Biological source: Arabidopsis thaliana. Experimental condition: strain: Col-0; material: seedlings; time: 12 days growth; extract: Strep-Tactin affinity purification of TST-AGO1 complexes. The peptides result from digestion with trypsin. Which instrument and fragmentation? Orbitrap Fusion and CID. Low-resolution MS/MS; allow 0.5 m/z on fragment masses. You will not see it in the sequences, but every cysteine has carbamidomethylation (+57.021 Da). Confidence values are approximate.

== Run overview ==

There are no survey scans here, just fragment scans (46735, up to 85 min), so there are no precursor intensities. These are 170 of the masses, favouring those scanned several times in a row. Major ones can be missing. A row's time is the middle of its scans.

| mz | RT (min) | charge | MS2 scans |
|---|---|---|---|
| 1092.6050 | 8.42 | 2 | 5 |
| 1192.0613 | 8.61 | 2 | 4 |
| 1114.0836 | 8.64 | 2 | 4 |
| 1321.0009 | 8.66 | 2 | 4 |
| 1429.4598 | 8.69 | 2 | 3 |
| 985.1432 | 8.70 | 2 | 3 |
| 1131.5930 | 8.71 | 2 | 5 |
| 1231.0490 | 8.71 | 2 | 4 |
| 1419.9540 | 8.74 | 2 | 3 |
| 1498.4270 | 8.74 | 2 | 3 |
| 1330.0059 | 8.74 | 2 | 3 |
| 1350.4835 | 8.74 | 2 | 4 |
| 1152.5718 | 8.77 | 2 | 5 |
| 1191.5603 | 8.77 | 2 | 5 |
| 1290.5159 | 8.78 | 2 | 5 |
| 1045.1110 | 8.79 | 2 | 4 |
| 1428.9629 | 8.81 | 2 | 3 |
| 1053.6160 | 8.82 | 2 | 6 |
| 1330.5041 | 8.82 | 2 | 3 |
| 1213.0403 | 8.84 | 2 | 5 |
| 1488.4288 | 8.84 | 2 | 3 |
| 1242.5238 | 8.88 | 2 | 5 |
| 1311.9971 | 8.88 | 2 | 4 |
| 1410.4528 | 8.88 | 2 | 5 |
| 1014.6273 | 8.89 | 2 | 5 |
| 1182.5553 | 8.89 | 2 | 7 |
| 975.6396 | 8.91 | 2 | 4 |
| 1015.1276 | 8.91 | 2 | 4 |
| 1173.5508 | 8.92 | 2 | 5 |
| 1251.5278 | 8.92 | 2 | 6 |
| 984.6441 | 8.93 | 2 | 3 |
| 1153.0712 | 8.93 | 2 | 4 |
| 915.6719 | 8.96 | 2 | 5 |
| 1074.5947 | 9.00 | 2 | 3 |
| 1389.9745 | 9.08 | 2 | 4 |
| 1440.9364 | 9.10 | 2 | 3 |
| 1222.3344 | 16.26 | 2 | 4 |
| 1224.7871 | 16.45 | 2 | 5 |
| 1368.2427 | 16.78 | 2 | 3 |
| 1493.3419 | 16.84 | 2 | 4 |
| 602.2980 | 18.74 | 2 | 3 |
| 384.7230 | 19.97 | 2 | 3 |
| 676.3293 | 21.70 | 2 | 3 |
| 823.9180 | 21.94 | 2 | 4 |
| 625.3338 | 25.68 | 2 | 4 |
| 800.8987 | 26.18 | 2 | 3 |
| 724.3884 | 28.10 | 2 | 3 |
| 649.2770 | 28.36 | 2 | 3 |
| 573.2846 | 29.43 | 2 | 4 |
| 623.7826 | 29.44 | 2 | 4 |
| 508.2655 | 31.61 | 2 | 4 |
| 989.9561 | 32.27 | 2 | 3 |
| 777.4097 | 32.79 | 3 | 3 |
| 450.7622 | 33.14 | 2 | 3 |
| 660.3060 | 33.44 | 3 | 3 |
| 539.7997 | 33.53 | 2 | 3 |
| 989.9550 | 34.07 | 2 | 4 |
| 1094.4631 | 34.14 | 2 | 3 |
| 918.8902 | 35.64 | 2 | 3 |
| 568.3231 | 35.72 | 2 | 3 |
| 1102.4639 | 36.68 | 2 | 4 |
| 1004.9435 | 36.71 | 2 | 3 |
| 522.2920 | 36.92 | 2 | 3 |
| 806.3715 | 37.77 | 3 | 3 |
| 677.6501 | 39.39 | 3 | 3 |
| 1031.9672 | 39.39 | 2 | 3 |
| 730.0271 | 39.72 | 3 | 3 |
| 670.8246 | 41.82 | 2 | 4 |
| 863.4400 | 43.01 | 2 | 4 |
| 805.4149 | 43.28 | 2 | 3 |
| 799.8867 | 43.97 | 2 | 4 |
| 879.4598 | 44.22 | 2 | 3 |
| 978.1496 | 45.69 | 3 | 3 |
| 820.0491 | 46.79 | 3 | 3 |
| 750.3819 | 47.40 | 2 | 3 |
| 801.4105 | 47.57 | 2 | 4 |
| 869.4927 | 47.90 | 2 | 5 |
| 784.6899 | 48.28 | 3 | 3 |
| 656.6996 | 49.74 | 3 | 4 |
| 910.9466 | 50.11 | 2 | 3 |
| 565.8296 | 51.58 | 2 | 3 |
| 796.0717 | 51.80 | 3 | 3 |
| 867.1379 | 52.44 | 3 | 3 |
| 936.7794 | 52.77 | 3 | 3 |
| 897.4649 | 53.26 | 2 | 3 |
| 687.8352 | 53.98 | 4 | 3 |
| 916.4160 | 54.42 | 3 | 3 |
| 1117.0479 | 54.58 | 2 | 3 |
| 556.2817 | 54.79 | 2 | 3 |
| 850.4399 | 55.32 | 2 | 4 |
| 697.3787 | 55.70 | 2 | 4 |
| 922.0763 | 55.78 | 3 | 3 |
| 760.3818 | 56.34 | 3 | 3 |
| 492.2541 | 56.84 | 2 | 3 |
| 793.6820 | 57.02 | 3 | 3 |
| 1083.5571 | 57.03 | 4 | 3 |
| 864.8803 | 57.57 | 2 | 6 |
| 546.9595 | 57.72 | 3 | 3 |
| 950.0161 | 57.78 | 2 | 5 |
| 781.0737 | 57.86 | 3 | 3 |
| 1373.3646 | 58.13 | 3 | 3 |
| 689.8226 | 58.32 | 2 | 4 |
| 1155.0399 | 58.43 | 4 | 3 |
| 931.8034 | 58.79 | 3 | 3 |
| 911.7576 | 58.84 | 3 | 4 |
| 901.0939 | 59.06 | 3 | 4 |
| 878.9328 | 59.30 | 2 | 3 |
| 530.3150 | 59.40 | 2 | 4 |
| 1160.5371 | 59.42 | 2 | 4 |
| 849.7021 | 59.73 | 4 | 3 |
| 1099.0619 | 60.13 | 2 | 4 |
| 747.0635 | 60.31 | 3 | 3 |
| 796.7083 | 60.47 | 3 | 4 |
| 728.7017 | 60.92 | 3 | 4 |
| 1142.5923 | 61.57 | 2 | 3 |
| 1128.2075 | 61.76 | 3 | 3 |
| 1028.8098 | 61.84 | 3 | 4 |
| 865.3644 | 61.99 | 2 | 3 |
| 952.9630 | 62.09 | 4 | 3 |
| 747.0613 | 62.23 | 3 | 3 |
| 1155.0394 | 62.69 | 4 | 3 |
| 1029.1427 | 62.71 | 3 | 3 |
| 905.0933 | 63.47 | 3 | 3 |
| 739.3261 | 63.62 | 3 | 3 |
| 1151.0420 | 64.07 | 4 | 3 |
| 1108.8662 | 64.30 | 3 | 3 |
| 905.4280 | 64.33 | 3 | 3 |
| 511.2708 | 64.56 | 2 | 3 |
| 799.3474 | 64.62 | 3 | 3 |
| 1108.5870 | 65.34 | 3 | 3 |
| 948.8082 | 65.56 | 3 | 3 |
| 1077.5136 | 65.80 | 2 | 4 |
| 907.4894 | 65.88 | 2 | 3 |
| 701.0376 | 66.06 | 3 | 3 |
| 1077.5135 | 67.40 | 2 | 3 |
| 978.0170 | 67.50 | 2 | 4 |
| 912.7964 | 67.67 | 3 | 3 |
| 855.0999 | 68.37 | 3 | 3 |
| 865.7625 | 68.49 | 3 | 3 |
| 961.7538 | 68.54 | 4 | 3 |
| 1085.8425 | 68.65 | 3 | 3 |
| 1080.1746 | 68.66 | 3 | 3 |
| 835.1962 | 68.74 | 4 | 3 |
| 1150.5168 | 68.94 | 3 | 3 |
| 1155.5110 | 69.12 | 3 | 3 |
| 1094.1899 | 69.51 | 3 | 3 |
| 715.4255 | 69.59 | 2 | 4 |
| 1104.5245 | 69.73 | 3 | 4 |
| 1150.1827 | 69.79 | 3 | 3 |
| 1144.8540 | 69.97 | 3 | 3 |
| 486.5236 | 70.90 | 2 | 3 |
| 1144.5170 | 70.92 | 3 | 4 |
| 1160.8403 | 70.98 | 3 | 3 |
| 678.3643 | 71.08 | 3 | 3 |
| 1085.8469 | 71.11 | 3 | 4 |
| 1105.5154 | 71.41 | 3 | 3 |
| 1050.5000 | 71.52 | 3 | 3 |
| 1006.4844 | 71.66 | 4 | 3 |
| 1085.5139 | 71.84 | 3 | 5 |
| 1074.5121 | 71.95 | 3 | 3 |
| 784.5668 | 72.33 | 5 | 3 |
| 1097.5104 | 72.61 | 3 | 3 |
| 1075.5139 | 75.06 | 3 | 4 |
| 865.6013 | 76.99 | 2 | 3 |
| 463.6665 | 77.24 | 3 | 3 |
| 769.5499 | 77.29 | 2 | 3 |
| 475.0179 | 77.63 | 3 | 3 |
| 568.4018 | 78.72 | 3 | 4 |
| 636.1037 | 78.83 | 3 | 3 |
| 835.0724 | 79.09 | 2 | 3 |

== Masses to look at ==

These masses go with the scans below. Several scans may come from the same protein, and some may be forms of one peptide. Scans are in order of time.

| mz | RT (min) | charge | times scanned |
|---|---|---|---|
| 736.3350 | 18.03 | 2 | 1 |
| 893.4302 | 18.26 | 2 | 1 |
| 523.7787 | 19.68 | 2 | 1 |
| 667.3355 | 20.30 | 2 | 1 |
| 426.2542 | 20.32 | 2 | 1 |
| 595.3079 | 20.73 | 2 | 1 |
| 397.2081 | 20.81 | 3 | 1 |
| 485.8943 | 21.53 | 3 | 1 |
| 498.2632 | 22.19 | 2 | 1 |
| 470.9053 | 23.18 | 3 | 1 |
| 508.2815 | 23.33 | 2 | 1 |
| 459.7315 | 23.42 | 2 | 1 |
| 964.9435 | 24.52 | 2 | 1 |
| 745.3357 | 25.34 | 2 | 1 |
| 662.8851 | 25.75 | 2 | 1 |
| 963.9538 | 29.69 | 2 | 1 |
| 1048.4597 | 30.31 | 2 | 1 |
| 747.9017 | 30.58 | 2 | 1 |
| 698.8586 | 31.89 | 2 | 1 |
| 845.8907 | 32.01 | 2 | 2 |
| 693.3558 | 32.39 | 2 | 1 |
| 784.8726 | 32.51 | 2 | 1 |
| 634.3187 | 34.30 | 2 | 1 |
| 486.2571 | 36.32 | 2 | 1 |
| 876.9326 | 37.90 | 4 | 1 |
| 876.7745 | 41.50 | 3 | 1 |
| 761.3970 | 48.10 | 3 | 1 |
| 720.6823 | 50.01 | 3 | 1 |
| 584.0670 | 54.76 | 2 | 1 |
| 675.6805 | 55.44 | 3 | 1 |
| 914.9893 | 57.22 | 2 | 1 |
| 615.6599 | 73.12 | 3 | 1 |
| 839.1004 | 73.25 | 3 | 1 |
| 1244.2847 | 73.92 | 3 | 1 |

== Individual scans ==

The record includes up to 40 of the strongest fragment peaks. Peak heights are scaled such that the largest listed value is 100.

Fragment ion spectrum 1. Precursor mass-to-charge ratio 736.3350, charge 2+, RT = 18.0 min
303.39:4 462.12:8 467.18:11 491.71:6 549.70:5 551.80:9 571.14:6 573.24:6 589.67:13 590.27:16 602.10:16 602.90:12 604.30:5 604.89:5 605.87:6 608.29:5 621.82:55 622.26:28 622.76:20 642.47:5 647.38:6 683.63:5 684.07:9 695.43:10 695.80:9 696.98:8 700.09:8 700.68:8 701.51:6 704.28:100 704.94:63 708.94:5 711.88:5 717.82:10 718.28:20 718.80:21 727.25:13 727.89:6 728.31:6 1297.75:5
Annotated peaks: y2 +KR = 303.39, y5 +GET = 590.27, y10^2+ = 621.82, b11 = 1297.75, y5-NH3 = 573.24, precursor-H2O^2+ = 727.25
Proposed sequence: NDGREM[Oxidation]YGETKR
Posterior probability: 0.90
Competing matches: nothing close

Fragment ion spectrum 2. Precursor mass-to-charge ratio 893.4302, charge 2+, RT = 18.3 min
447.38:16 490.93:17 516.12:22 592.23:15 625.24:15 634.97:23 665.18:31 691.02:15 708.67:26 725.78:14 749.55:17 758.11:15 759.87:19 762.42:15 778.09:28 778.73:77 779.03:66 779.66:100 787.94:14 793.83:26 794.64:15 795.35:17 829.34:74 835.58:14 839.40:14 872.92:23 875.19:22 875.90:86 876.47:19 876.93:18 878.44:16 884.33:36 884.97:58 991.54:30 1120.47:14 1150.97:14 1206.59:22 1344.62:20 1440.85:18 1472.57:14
Annotated peaks: y5 = 592.23, y8 +GQT = 878.44, y9 +L = 991.54, y11 +SQ = 1206.59, y13 +EH = 1472.57, y14^2+ +N = 793.83, y15^2+ +A = 829.34, b7 = 795.35, precursor-H2O^2+ = 884.33
Proposed sequence: KANEHSQLGQTSNSER
Posterior probability: 0.90
Competing matches: nothing close

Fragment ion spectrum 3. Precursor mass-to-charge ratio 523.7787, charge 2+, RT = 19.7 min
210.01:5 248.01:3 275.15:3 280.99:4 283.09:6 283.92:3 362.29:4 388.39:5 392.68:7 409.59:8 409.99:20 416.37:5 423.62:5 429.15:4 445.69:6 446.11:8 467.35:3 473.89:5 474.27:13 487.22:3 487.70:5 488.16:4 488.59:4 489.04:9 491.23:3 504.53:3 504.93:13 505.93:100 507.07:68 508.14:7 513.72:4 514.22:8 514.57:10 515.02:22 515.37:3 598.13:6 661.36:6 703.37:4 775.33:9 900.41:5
Annotated peaks: y2 +KK = 275.15, y3 +S = 362.29, y4 +E = 491.23, y6 +GL = 661.36, y7 +N = 775.33, y7^2+ = 388.39, y8^2+ +D = 446.11, b9 = 900.41, y4-NH3 or y9^2+ = 474.27, precursor-H2O^2+ = 515.02
Proposed sequence: VGDNGLESKK
Posterior probability: 0.90
Competing matches: nothing close

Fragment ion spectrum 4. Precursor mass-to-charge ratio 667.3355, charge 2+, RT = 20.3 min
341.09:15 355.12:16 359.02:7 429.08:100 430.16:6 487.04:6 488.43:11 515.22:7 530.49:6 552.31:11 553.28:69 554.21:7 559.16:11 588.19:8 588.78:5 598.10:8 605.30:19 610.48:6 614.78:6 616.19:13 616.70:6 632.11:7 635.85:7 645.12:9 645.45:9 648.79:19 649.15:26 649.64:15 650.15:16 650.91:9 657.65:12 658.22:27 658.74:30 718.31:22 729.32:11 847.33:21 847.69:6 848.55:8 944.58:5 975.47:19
Annotated peaks: y5 = 605.30, y6 +I = 718.31, y7 +E = 847.33, y8 +K = 975.47, y8^2+ = 488.43, y11^2+ +GAE = 616.70, b4 = 359.02, b6 +KE = 616.19, b7 +I = 729.32, b9 +SQ = 944.58, b4-H2O = 341.09, b6-H2O = 598.10, y5-NH3 or y10^2+ = 588.19, precursor-H2O^2+ = 658.74
Proposed sequence: TGAEKEISQNEK
Posterior probability: 0.99
Competing matches: nothing close

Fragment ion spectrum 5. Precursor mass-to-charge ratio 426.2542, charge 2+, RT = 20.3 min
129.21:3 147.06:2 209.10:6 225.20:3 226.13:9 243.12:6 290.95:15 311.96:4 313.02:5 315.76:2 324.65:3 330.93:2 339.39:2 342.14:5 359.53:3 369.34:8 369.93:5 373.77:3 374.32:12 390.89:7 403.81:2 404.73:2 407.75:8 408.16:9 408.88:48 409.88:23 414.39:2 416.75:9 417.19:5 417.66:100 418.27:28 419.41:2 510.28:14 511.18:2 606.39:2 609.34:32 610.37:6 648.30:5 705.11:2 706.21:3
Annotated peaks: y1 +K = 147.06, y4 +TYV = 510.28, y5 +V = 609.34, y6^2+ +K = 369.34, b2 +NK = 243.12, b3 +V = 342.14, b5 +TY = 606.39, b2-H2O = 225.20, b2-NH3 = 226.13, precursor-H2O^2+ = 417.66, y4 isotope = 511.18, y5 isotope = 610.37
Proposed sequence: NKVTYVK
Posterior probability: 0.99
Competing matches: nothing close

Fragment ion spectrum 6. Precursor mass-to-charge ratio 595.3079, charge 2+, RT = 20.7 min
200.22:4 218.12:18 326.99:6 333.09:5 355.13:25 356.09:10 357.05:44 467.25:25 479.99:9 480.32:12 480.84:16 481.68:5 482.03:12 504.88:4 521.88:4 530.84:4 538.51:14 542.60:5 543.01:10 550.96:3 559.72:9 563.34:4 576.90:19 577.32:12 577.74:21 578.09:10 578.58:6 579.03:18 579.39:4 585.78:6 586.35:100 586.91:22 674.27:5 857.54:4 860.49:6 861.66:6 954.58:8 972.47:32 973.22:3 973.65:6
Annotated peaks: y2 +AK = 218.12, y3 +D = 333.09, y6 +NKV = 674.27, y8 +GE = 860.49, y9^2+ +V = 480.32, y10^2+ +T = 530.84, b8 = 857.54, b9 +D = 972.47, y2-H2O = 200.22, b9-H2O = 954.58, precursor-H2O^2+ = 586.35
Proposed sequence: ETVGENKVDAK
Posterior probability: 0.99
Competing matches: nothing close

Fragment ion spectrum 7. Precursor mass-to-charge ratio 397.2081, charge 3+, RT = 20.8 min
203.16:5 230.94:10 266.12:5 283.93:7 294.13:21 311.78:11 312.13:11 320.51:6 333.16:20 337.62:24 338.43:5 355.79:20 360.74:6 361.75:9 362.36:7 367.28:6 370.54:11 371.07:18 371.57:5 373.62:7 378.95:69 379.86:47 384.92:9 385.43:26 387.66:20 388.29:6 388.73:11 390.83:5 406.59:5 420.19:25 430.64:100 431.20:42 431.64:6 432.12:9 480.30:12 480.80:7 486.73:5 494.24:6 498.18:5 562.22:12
Annotated peaks: y3 +DAK = 333.16, y6^2+ +NKV = 337.62, y8^2+ +GE = 430.64, y9^2+ +V = 480.30, b2 +ET = 230.94, b9^2+ = 486.73, b3-H2O = 312.13, b5-H2O = 498.18, b8-H2O^2+ = 420.19
Proposed sequence: ETVGENKVDAK
Posterior probability: 0.98
Competing matches: nothing close

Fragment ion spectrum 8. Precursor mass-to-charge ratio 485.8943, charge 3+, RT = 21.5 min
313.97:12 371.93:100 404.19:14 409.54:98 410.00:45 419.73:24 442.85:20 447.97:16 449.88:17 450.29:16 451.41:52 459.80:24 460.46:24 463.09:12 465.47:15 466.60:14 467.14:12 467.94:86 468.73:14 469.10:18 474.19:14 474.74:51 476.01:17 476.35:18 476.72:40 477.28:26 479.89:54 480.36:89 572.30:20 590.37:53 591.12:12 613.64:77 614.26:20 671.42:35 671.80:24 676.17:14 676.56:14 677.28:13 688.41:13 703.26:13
Annotated peaks: y3 +TKR = 404.19, y5 +GE = 590.37, y7^2+ +MY = 442.85, y10^2+ +GRE = 613.64, y11^2+ +D = 671.42, b5 = 572.30, b6 +M = 703.26, precursor-H2O^3+ = 479.89
Proposed sequence: NDGREMYGETKR
Posterior probability: 0.99
Competing matches: nothing close

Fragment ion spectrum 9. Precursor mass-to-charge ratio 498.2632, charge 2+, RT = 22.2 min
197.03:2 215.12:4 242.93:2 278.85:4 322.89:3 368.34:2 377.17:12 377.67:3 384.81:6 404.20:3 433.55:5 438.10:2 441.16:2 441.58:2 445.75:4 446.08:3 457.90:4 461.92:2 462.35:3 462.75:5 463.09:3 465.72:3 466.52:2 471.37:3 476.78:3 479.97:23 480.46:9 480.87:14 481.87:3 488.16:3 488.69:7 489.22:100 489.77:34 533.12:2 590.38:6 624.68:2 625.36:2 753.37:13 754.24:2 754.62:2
Annotated peaks: y3 +TKR = 404.20, y5 +GE = 590.38, y6 +Y = 753.37, y6^2+ = 377.17, b4 = 463.09, a2 = 215.12, precursor-H2O^2+ = 489.22, y6 isotope = 754.24
Proposed sequence: EIYGETKR
Posterior probability: 0.95
Competing matches: nothing close

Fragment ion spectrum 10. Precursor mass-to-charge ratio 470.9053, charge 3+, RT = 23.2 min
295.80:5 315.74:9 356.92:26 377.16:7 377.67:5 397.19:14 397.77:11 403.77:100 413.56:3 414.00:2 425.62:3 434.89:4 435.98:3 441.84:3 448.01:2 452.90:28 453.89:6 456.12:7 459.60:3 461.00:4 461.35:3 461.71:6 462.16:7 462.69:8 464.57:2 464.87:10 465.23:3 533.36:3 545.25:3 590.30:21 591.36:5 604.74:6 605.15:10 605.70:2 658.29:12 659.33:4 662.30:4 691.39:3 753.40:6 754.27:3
Against scan 9, this peptide measures about 415.18 Da heavier. The peaks in common include scan 9's y5, y6 and y6^2+.
Annotated peaks: y4 = 533.36, y5 +G = 590.30, y6 +Y = 753.40, y6^2+ = 377.16, y10^2+ = 605.15, y10^3+ = 403.77, y11^2+ +D = 662.30, b5 = 545.25, b6 +I = 658.29, precursor-H2O^3+ = 464.87, y5 isotope = 591.36, b6 isotope = 659.33, y6 isotope = 754.27
Proposed sequence: SDGREIYGETKR
Posterior probability: 0.99
Competing matches: nothing close

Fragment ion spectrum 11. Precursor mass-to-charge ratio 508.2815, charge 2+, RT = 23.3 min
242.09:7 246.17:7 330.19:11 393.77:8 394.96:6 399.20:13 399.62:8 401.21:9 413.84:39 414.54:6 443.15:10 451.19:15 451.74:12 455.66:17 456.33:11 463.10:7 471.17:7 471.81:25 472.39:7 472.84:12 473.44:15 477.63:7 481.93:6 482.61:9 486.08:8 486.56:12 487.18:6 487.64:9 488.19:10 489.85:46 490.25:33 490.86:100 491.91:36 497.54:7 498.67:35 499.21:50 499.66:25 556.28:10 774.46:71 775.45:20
Annotated peaks: y2 +AR = 246.17, y7 = 774.46, y8^2+ +Q = 451.74, b2 +LQ = 242.09, precursor-H2O^2+ = 499.21, y7 isotope = 775.45
Proposed sequence: LQGDDIKAR
Posterior probability: 0.98
Competing matches: nothing close

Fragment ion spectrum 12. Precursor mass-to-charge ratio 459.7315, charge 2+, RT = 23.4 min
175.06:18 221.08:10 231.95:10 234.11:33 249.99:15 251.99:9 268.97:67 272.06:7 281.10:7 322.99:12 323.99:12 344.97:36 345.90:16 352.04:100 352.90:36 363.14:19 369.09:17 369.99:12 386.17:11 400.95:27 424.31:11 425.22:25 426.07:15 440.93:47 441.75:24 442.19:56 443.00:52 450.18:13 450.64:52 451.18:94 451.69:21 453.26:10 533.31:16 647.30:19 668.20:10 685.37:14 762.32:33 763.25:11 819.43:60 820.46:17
Compared with scan 3, the neutral mass is about 128.09 Da lighter. Moved by the same mass: that scan's y3 to 234.11 (y2 here), y4 to 363.14 (y3 here), y6 to 533.31 (y5 here), y7 to 647.30 (y6 here).
Annotated peaks: y2 +SK = 234.11, y3 +E = 363.14, y5 +GL = 533.31, y6 +N = 647.30, y7 +D = 762.32, y8 +G = 819.43, b3 +VGD = 272.06, b4 +N = 386.17, b7 +GLE = 685.37, b4-NH3 = 369.09, b5-H2O = 425.22, b7-NH3 = 668.20, precursor-H2O^2+ = 451.18, y7 isotope = 763.25, y8 isotope = 820.46
Proposed sequence: VGDNGLESK
Posterior probability: 0.99
Competing matches: nothing close

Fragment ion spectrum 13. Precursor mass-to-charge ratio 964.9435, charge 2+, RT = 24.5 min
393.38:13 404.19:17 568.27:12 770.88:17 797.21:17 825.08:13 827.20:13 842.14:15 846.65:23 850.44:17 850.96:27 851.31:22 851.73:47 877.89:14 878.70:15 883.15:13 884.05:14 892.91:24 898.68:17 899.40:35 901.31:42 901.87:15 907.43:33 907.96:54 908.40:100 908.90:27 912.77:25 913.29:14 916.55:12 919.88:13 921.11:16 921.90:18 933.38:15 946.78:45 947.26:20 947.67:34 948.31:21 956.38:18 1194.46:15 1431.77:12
Annotated peaks: y3 +EQK = 404.19, y14^2+ = 907.43
Proposed sequence: DTKFDRENQNYNEQK
Posterior probability: 0.60
Competing matches: nothing close

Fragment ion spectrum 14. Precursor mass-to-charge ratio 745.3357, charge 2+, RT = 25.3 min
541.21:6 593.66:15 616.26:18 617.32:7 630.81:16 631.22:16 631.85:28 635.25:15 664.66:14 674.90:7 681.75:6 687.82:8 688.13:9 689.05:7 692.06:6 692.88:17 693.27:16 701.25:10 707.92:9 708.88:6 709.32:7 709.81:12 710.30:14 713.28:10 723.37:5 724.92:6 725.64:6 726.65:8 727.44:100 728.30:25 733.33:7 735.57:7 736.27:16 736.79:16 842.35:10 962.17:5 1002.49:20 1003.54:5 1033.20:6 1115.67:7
Annotated peaks: y4 = 541.21, y6 +TA = 713.28, y7 +E = 842.35, y8 +C = 1002.49, y9 +L = 1115.67, y10^2+ +A = 593.66, precursor-H2O^2+ = 736.27, y8 isotope = 1003.54
Proposed sequence: TSDALCETAQHEK
Posterior probability: 0.90
Competing matches: nothing close

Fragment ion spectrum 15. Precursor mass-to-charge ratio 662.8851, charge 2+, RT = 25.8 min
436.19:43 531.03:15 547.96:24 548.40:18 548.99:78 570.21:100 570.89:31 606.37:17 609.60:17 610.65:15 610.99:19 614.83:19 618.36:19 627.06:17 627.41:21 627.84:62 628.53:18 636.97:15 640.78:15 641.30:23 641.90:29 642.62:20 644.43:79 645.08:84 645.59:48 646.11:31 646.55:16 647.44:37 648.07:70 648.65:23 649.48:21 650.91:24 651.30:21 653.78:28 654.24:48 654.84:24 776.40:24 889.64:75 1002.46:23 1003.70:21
Annotated peaks: y6 = 606.37, y8 +VA = 776.40, y9 +I = 889.64, y10 +I = 1002.46, y11^2+ +H = 570.21, b4 = 436.19, precursor-H2O^2+ = 654.24
Proposed sequence: GKHIIVATGSDVK
Posterior probability: 0.99
Competing matches: nothing close

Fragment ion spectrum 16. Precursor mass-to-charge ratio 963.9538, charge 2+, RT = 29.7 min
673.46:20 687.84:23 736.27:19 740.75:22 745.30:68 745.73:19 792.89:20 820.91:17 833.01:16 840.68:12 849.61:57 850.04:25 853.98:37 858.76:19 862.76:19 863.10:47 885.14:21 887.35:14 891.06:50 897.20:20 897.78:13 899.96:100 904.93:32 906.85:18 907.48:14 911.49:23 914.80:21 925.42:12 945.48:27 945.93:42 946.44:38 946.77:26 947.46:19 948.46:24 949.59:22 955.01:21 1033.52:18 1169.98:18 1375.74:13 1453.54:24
Annotated peaks: y15^2+ = 863.10, b6 = 673.46, b16^2+ = 891.06, precursor-H2O^2+ = 955.01
Proposed sequence: SDRDAKFERPGDDFSGK
Posterior probability: 0.90
Competing matches: nothing close

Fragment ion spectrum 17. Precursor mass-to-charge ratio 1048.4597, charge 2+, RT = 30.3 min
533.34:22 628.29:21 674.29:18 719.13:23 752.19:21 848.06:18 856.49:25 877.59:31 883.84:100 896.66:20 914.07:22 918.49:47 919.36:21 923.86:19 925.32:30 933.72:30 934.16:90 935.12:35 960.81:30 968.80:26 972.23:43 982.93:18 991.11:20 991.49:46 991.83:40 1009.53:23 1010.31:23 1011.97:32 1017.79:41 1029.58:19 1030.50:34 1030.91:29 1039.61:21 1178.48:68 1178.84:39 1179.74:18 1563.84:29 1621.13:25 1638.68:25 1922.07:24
Annotated peaks: y5 = 533.34, y11 = 1178.48, y15 = 1638.68, y16^2+ +K = 883.84, b6 = 674.29, b8 +ED = 918.49, b14 = 1563.84, b18 = 1922.07, precursor-H2O^2+ = 1039.61, b8 isotope = 919.36
Proposed sequence: ISEKESEDGCLEGEGATER
Posterior probability: 0.99
Competing matches: nothing close

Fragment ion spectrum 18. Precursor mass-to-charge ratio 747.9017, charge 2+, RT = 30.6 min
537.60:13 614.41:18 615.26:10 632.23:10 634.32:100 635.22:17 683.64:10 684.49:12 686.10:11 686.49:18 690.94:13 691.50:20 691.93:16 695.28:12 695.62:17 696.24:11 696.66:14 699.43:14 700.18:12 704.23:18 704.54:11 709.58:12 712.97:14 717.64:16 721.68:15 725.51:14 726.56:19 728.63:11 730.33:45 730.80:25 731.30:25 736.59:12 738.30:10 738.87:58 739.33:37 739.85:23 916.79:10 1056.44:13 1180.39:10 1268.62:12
Annotated peaks: y11^2+ = 634.32, b6-NH3 = 614.41, precursor-H2O^2+ = 738.87, b6-NH3 isotope = 615.26
Proposed sequence: VKSTSKDAQDLFR
Posterior probability: 0.60
Competing matches: nothing close

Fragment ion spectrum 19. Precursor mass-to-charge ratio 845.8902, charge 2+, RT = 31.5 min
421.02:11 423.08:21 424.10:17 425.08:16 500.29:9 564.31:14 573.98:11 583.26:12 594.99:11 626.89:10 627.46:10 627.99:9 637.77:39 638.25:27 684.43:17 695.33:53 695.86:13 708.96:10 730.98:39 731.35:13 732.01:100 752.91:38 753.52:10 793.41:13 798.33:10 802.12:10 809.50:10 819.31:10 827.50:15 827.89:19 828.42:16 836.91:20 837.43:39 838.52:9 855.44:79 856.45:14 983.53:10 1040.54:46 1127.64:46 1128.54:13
Annotated peaks: y5 = 583.26, y6 +T = 684.43, y7 +N = 798.33, y8 +G = 855.44, y9 +K = 983.53, y10 +G = 1040.54, y11 +S = 1127.64, y12^2+ +F = 637.77, y13^2+ +D = 695.33, y14^2+ +D = 752.91, b5 = 564.31, b8-NH3 = 819.31, precursor-H2O^2+ = 836.91, y8 isotope = 856.45, y11 isotope = 1128.54
Proposed sequence: SVDDFSGKGNTGSYTR
Posterior probability: 0.99
Competing matches: nothing close

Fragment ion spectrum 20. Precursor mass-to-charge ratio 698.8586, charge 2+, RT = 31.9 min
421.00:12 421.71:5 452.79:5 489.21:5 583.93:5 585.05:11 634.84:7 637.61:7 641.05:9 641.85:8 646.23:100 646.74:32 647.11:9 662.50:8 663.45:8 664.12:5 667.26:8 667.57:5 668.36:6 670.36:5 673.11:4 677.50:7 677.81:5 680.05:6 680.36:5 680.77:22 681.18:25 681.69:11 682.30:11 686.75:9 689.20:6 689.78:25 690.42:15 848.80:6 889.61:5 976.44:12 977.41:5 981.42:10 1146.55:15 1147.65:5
Annotated peaks: y11 = 1146.55, b6 = 681.18, b6-H2O = 663.45, precursor-H2O^2+ = 689.78, y11 isotope = 1147.65
Proposed sequence: HLDAEDGQTVIAK
Posterior probability: 0.60
Competing matches: nothing close

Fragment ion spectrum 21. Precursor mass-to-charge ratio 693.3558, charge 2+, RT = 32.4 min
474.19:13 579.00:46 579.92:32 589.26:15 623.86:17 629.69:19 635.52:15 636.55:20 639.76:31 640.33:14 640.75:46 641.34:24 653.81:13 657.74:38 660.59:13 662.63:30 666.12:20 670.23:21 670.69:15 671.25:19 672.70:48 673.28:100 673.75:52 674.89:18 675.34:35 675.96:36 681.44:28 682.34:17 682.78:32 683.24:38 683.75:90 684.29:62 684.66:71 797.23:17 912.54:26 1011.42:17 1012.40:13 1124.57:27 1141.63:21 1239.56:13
Annotated peaks: y4 = 474.19, y5 +D = 589.26, b8 = 797.23, b9 +D = 912.54, b10 +V = 1011.42, b11 +I = 1124.57, b12 +D = 1239.56, precursor-H2O^2+ = 684.29, b10 isotope = 1012.40
Proposed sequence: SGNRAPVDDVIDK
Posterior probability: 0.99
Competing matches: nothing close

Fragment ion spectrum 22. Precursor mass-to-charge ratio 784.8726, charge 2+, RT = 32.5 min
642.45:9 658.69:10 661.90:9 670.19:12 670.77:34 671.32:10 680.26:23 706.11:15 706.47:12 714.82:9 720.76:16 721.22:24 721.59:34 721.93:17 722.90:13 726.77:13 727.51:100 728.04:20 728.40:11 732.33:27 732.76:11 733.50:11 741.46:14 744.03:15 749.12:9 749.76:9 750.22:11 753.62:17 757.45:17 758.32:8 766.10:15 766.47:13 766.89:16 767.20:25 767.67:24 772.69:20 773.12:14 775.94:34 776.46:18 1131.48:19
Annotated peaks: y13^2+ = 727.51, b10 = 1131.48, precursor-H2O^2+ = 775.94
Proposed sequence: DAKFERPGDDFSGK
Posterior probability: 0.60
Competing matches: nothing close

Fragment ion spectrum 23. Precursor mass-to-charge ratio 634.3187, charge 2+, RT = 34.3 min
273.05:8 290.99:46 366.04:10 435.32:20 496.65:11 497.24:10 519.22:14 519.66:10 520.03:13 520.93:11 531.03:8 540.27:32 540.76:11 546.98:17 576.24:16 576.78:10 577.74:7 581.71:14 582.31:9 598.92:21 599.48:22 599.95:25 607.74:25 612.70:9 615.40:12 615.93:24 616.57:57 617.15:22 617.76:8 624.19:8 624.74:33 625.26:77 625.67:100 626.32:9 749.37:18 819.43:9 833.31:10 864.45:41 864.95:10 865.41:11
Annotated peaks: y3 +LFR = 435.32, y6 +AQD = 749.37, y7 +D = 864.45, y9^2+ +SK = 540.27, b5 = 519.22, b8 +AQD = 833.31, precursor-H2O^2+ = 625.67
Proposed sequence: STSKDAQDLFR
Posterior probability: 0.99
Competing matches: nothing close

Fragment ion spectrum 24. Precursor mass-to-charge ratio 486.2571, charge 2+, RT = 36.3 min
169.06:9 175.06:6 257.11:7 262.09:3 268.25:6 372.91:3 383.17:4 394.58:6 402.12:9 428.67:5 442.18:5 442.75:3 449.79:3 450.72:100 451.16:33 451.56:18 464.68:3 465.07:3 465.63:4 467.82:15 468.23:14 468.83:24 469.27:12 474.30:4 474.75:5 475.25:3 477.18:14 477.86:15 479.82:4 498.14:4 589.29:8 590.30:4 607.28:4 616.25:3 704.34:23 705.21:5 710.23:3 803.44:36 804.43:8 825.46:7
Compared with scan 21, the neutral mass is about 414.20 Da lighter. Shared peaks include scan 21's y4 and y5. Shifted by that mass: that scan's b8 to 383.17 (b4 here), b9 to 498.14 (b5 here), b12 to 825.46 (b8 here).
Annotated peaks: y2 +DK = 262.09, y4 +VI = 474.30, y5 +D = 589.29, y6 +D = 704.34, y7 +V = 803.44, y7^2+ = 402.12, y8^2+ +P = 450.72, b2 +AP = 169.06, b3 +V = 268.25, b4 +D = 383.17, b5 +D = 498.14, b8 +VID = 825.46, precursor-H2O^2+ = 477.18, y5 isotope = 590.30, y6 isotope = 705.21, y7 isotope = 804.43
Proposed sequence: APVDDVIDK
Posterior probability: 0.99
Competing matches: nothing close

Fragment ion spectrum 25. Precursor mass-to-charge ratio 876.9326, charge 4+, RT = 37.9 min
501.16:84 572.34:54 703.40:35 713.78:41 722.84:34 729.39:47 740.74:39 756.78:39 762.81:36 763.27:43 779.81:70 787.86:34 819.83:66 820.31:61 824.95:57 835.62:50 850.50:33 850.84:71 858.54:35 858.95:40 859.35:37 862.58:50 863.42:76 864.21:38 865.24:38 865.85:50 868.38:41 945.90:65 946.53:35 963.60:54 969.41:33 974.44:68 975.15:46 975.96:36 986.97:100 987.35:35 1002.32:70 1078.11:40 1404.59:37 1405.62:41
Annotated peaks: y4 = 501.16, y5 +A = 572.34, y8 +EYV = 963.60, y12 = 1404.59, y18^2+ = 974.44, b7 = 729.39, b13^2+ = 722.84, b19^2+ = 986.97, b28^3+ = 1002.32
Proposed sequence: TGAEKEISQNEKELGEASAKPSEQEYVAPEQK
Posterior probability: 0.90
Competing matches: nothing close

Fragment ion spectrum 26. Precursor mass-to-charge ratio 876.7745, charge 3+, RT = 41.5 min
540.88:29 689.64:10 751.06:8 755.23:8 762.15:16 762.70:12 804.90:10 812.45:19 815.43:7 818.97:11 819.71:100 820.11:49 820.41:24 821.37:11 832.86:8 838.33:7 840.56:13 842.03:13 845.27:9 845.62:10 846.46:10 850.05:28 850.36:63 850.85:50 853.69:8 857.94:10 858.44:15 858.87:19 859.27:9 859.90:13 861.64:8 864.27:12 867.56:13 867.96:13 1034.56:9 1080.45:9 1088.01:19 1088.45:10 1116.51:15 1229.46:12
Annotated peaks: y7 = 755.23, y10 +PVE = 1080.45, y10^2+ = 540.88, y16^2+ = 846.46, y21^2+ = 1088.01, y22^2+ +G = 1116.51, y24^2+ +PQ = 1229.46, y24^3+ = 819.71, y25^3+ +N = 857.94, b11 = 1034.56, b25^3+ = 818.97, y16-NH3^2+ = 838.33
Proposed sequence: GNPQGPTEVGPKDLSAPVEGSHLEGR
Posterior probability: 0.90
Competing matches: nothing close

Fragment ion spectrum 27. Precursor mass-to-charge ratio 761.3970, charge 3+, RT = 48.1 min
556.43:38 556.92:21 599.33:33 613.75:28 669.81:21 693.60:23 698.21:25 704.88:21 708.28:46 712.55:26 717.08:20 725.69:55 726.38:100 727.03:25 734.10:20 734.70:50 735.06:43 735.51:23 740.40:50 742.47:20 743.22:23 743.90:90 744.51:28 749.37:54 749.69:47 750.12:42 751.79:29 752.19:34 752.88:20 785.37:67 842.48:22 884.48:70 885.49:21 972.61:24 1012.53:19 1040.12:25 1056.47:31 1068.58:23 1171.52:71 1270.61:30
Annotated peaks: y6 = 599.33, y7 +V = 698.21, y8 +S = 785.37, y9 +V = 884.48, y10 +K = 1012.53, y11^2+ +V = 556.43, y12^2+ +D = 613.75, b9 = 1056.47, b10 +D = 1171.52, b11 +V = 1270.61, b13^2+ +KV = 749.37, b19^2+ = 1040.12, b20^2+ +G = 1068.58, b13-H2O^2+ = 740.40, b7 or b15^2+ = 842.48, y9 isotope = 885.49
Proposed sequence: TRDLENLVDDVKVSVGNSHGK
Posterior probability: 0.99
Competing matches: nothing close

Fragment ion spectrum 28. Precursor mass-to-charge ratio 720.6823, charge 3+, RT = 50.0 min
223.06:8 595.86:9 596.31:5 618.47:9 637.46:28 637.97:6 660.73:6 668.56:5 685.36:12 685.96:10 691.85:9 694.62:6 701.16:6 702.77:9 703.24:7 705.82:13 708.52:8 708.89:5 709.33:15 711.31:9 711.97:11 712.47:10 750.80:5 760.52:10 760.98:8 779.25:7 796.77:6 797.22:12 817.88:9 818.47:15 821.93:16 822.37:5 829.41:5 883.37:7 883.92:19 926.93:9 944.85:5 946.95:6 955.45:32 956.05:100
Annotated peaks: y10^2+ = 595.86, y11^2+ +E = 660.73, y13^2+ +SL = 760.52, y14^2+ +D = 817.88, y15^2+ +M = 883.92, y17^2+ +GS = 955.45, y17^3+ = 637.46, y18^3+ +Y = 691.85, a2 = 223.06, y5 or y16^3+ = 618.47, y16^2+ or b17-H2O^2+ = 926.93
Proposed sequence: SYGSMDSLEPSKLFAEKDR
Posterior probability: 0.90
Competing matches: nothing close

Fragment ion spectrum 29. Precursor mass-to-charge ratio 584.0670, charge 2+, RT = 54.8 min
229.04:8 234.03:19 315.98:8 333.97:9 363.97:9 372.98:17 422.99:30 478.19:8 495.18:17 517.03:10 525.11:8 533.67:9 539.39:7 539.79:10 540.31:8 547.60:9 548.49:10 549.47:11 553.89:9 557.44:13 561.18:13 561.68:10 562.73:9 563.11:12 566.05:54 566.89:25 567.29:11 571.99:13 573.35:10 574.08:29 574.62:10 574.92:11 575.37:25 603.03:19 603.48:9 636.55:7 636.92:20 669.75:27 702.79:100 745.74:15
Annotated peaks: nothing assigned
Proposed sequence: no peptide assigned

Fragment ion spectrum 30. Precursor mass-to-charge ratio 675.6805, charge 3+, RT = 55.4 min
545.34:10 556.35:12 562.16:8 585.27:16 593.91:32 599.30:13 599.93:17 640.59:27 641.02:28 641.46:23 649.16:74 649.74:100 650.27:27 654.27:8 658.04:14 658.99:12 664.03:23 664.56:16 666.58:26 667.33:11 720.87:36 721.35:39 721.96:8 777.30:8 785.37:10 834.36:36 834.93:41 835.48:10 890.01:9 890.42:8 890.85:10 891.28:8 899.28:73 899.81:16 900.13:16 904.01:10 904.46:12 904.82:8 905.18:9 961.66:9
Relative to scan 27, this peptide measures about 257.15 Da lighter. Recurring here: that scan's y6, y8 and y11^2+.
Annotated peaks: y6 = 599.30, y8 +SV = 785.37, y11^2+ +VKV = 556.35, y14^2+ +VDD = 721.35, y16^2+ +NL = 834.93, y17^2+ +E = 899.28, b5 = 585.27, b12^2+ = 664.56, b6-NH3 = 667.33
Proposed sequence: DLENLVDDVKVSVGNSHGK
Posterior probability: 0.90
Competing matches: nothing close

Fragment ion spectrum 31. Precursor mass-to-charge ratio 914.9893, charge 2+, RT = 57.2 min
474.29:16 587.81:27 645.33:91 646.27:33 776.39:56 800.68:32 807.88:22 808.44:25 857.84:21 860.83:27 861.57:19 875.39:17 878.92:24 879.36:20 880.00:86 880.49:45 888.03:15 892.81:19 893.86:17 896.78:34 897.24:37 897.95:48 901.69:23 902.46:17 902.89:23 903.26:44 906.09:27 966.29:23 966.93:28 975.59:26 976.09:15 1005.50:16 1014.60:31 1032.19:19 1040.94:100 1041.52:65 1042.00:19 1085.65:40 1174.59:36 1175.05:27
Annotated peaks: y4 = 474.29, y7 +LNV = 800.68, y9 +VD = 1014.60, y10 +A = 1085.65, y15^2+ = 807.88, precursor-H2O^2+ = 906.09
Proposed sequence: TLTENGQAVDLNVVLDK
Posterior probability: 0.90
Competing matches: nothing close

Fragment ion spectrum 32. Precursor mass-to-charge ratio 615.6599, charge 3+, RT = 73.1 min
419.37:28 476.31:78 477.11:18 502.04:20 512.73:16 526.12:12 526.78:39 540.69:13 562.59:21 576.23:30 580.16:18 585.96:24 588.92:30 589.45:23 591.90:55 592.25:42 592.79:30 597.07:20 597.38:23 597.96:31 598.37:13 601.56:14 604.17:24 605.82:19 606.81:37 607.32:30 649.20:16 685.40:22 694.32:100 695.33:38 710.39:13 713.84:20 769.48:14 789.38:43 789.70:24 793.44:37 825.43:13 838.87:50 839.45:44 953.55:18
Annotated peaks: y3 +FPR = 419.37, y4 +G = 476.31, y5 +M = 607.32, y6 +S = 694.32, y7 +V = 793.44, y14^2+ = 789.38, y15^2+ +V = 838.87, y16^3+ +P = 592.25, b6 = 597.38, b7 +I = 710.39, b8 +D = 825.43, b9 +K = 953.55, b11^2+ +VV = 576.23, b13^2+ +SM = 685.40, b14^2+ +G = 713.84, b10^2+ or y14^3+ = 526.78, y4 isotope = 477.11, y6 isotope = 695.33
Proposed sequence: APVDDVIDKVVSMGFPR
Posterior probability: 0.99
Competing matches: nothing close

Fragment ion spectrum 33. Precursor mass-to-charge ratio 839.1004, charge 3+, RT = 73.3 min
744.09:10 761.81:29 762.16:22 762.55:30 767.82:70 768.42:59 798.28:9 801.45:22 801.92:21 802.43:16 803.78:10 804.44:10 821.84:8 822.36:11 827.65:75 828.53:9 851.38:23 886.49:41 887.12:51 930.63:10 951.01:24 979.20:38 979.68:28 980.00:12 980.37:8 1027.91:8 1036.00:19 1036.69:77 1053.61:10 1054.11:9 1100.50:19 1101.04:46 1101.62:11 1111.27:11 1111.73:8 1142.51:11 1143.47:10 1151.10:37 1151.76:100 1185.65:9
Annotated peaks: y13^2+ = 744.09, y14^2+ +D = 801.45, y16^2+ +AV = 886.49, y18^2+ +GQ = 979.20, y19^2+ +N = 1036.00, y20^2+ +E = 1101.04, y21^2+ +T = 1151.10, y21^3+ = 767.82, b8-NH3 = 798.28, b11 or y10-H2O = 1142.51
Proposed sequence: TLTENGQAVDLNVVLDKLMNGDR
Posterior probability: 0.90
Competing matches: nothing close

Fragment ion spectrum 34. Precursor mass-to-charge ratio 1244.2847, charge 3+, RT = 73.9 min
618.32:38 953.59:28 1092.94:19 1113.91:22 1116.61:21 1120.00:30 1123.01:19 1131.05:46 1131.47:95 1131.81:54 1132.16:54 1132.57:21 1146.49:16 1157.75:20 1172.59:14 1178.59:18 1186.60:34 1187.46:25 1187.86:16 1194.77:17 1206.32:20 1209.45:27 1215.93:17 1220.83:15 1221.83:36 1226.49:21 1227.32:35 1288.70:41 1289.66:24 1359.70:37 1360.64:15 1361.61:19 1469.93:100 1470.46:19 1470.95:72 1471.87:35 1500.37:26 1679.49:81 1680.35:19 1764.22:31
Annotated peaks: y6 = 618.32, y9 +GYD = 953.59, y10 +Y = 1116.61, y12 +GD = 1288.70, y13 +A = 1359.70, y21^2+ = 1131.47, y31^3+ = 1120.00, y32^3+ +L = 1157.75, b13 = 1469.93, b21^2+ = 1186.60, b32^2+ = 1764.22, y31^2+ or b30^2+ = 1679.49, y12 isotope = 1289.66, y13 isotope = 1360.64
Proposed sequence: IFLPDGLLDRSEIPEYLN[Deamidated]GEVAGDYGYDPFGLGK
Posterior probability: 0.50
Competing matches: IFLPDGLLDRSEIPEYLNGEVAGDYGYDPFGLGK picked at isotope +1 (0.15)
A deamidated peptide is hard to tell from a heavier isotope of the unmodified one.

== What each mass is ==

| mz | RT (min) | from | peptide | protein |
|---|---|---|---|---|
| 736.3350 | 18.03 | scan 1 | NDGREM[Oxidation]YGETKR | hypothetical protein (A0A7G2F6T4) |
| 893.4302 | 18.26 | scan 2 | KANEHSQLGQTSNSER | SNL3 |
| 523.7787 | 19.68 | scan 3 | VGDNGLESKK | AT5G14540 protein (B9DHK3) |
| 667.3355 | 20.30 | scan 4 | TGAEKEISQNEK | hypothetical protein (A0A7G2F6T4) |
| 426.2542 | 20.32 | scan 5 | NKVTYVK | LPD1 |
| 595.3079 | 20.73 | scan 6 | ETVGENKVDAK | hypothetical protein (A0A7G2F6T4) |
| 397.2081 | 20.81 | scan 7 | ETVGENKVDAK | hypothetical protein (A0A7G2F6T4) |
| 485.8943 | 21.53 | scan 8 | NDGREMYGETKR | hypothetical protein (A0A7G2F6T4) |
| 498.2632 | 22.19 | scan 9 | EIYGETKR | hypothetical protein (A0A7G2F6T4) |
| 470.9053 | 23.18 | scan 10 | SDGREIYGETKR | hypothetical protein (A0A7G2F6T4) |
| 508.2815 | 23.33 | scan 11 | LQGDDIKAR | Uncharacterized protein (A0A178W2B7) |
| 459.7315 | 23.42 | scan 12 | VGDNGLESK | AT5G14540 protein (B9DHK3) |
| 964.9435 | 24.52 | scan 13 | DTKFDRENQNYNEQK (uncertain) | hypothetical protein (A0A7G2F6T4), if the peptide is right |
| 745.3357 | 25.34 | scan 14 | TSDALCETAQHEK | SNL3 |
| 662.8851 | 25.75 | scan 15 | GKHIIVATGSDVK | LPD1 (or a close relative) |
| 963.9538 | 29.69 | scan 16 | SDRDAKFERPGDDFSGK | hypothetical protein (A0A7G2F6T4) |
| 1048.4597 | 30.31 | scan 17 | ISEKESEDGCLEGEGATER | hypothetical protein (A0A7G2F6T4) |
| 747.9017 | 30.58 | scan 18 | VKSTSKDAQDLFR (uncertain) | DAD1, if the peptide is right |
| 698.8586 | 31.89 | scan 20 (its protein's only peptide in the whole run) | HLDAEDGQTVIAK (uncertain) | At3g63550, if the peptide is right (rests on one peptide) |
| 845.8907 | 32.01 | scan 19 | SVDDFSGKGNTGSYTR | hypothetical protein (A0A7G2F6T4) |
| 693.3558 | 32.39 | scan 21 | SGNRAPVDDVIDK | AT5G14540 protein (B9DHK3) |
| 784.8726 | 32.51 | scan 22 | DAKFERPGDDFSGK (uncertain) | hypothetical protein (A0A7G2F6T4), if the peptide is right |
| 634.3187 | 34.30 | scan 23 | STSKDAQDLFR | DAD1 |
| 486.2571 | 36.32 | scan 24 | APVDDVIDK | AT5G14540 protein (B9DHK3) |
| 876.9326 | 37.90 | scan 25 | TGAEKEISQNEKELGEASAKPSEQEYVAPEQK | hypothetical protein (A0A7G2F6T4) |
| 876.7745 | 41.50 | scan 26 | GNPQGPTEVGPKDLSAPVEGSHLEGR | hypothetical protein (A0A7G2F6T4) |
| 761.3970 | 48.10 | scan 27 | TRDLENLVDDVKVSVGNSHGK | AT5G14540 protein (B9DHK3) |
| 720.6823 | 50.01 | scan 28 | SYGSMDSLEPSKLFAEKDR | AT5G14540 protein (B9DHK3) |
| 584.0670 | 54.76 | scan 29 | not assigned | - |
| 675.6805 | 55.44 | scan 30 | DLENLVDDVKVSVGNSHGK | AT5G14540 protein (B9DHK3) |
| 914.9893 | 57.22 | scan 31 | TLTENGQAVDLNVVLDK | AT5G14540 protein (B9DHK3) |
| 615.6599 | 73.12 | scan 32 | APVDDVIDKVVSMGFPR | AT5G14540 protein (B9DHK3) |
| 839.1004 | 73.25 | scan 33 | TLTENGQAVDLNVVLDKLMNGDR | AT5G14540 protein (B9DHK3) |
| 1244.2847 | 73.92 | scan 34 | IFLPDGLLDRSEIPEYLN[Deamidated]GEVAGDYGYDPFGLGK (uncertain) | LHCB5, if the peptide is right |

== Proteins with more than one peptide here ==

- Scans 1, 4, 6, 7, 8, 9, 10, 16, 17, 19, 25 and 26: 10 peptides of hypothetical protein (AT9943_LOCUS18664, A0A7G2F6T4). These scans cover residues 169-180, 196-223, 230-246, 312-348, 431-462 and 499-517 of its 966 residues. Scans 13 and 22 may belong here too.
- Scans 2 and 14: 2 peptides of Paired amphipathic helix protein Sin3-like 3 (SNL3, O48686). These scans cover residues 752-767 and 774-786 of its 1330 residues.
- Scans 3, 12, 21, 24, 27, 28, 30, 31, 32 and 33: 10 peptides of AT5G14540 protein (At5g14540, B9DHK3). These scans cover residues 38-47, 101-119, 159-179, 477-497 and 506-528 of its 547 residues.
- Scans 5 and 15: 2 peptides of Dihydrolipoyl dehydrogenase 1, mitochondrial (LPD1, Q9M5K3). These scans cover residues 146-152 and 177-189 of its 507 residues. 1 of the peptides could also come from a close relative.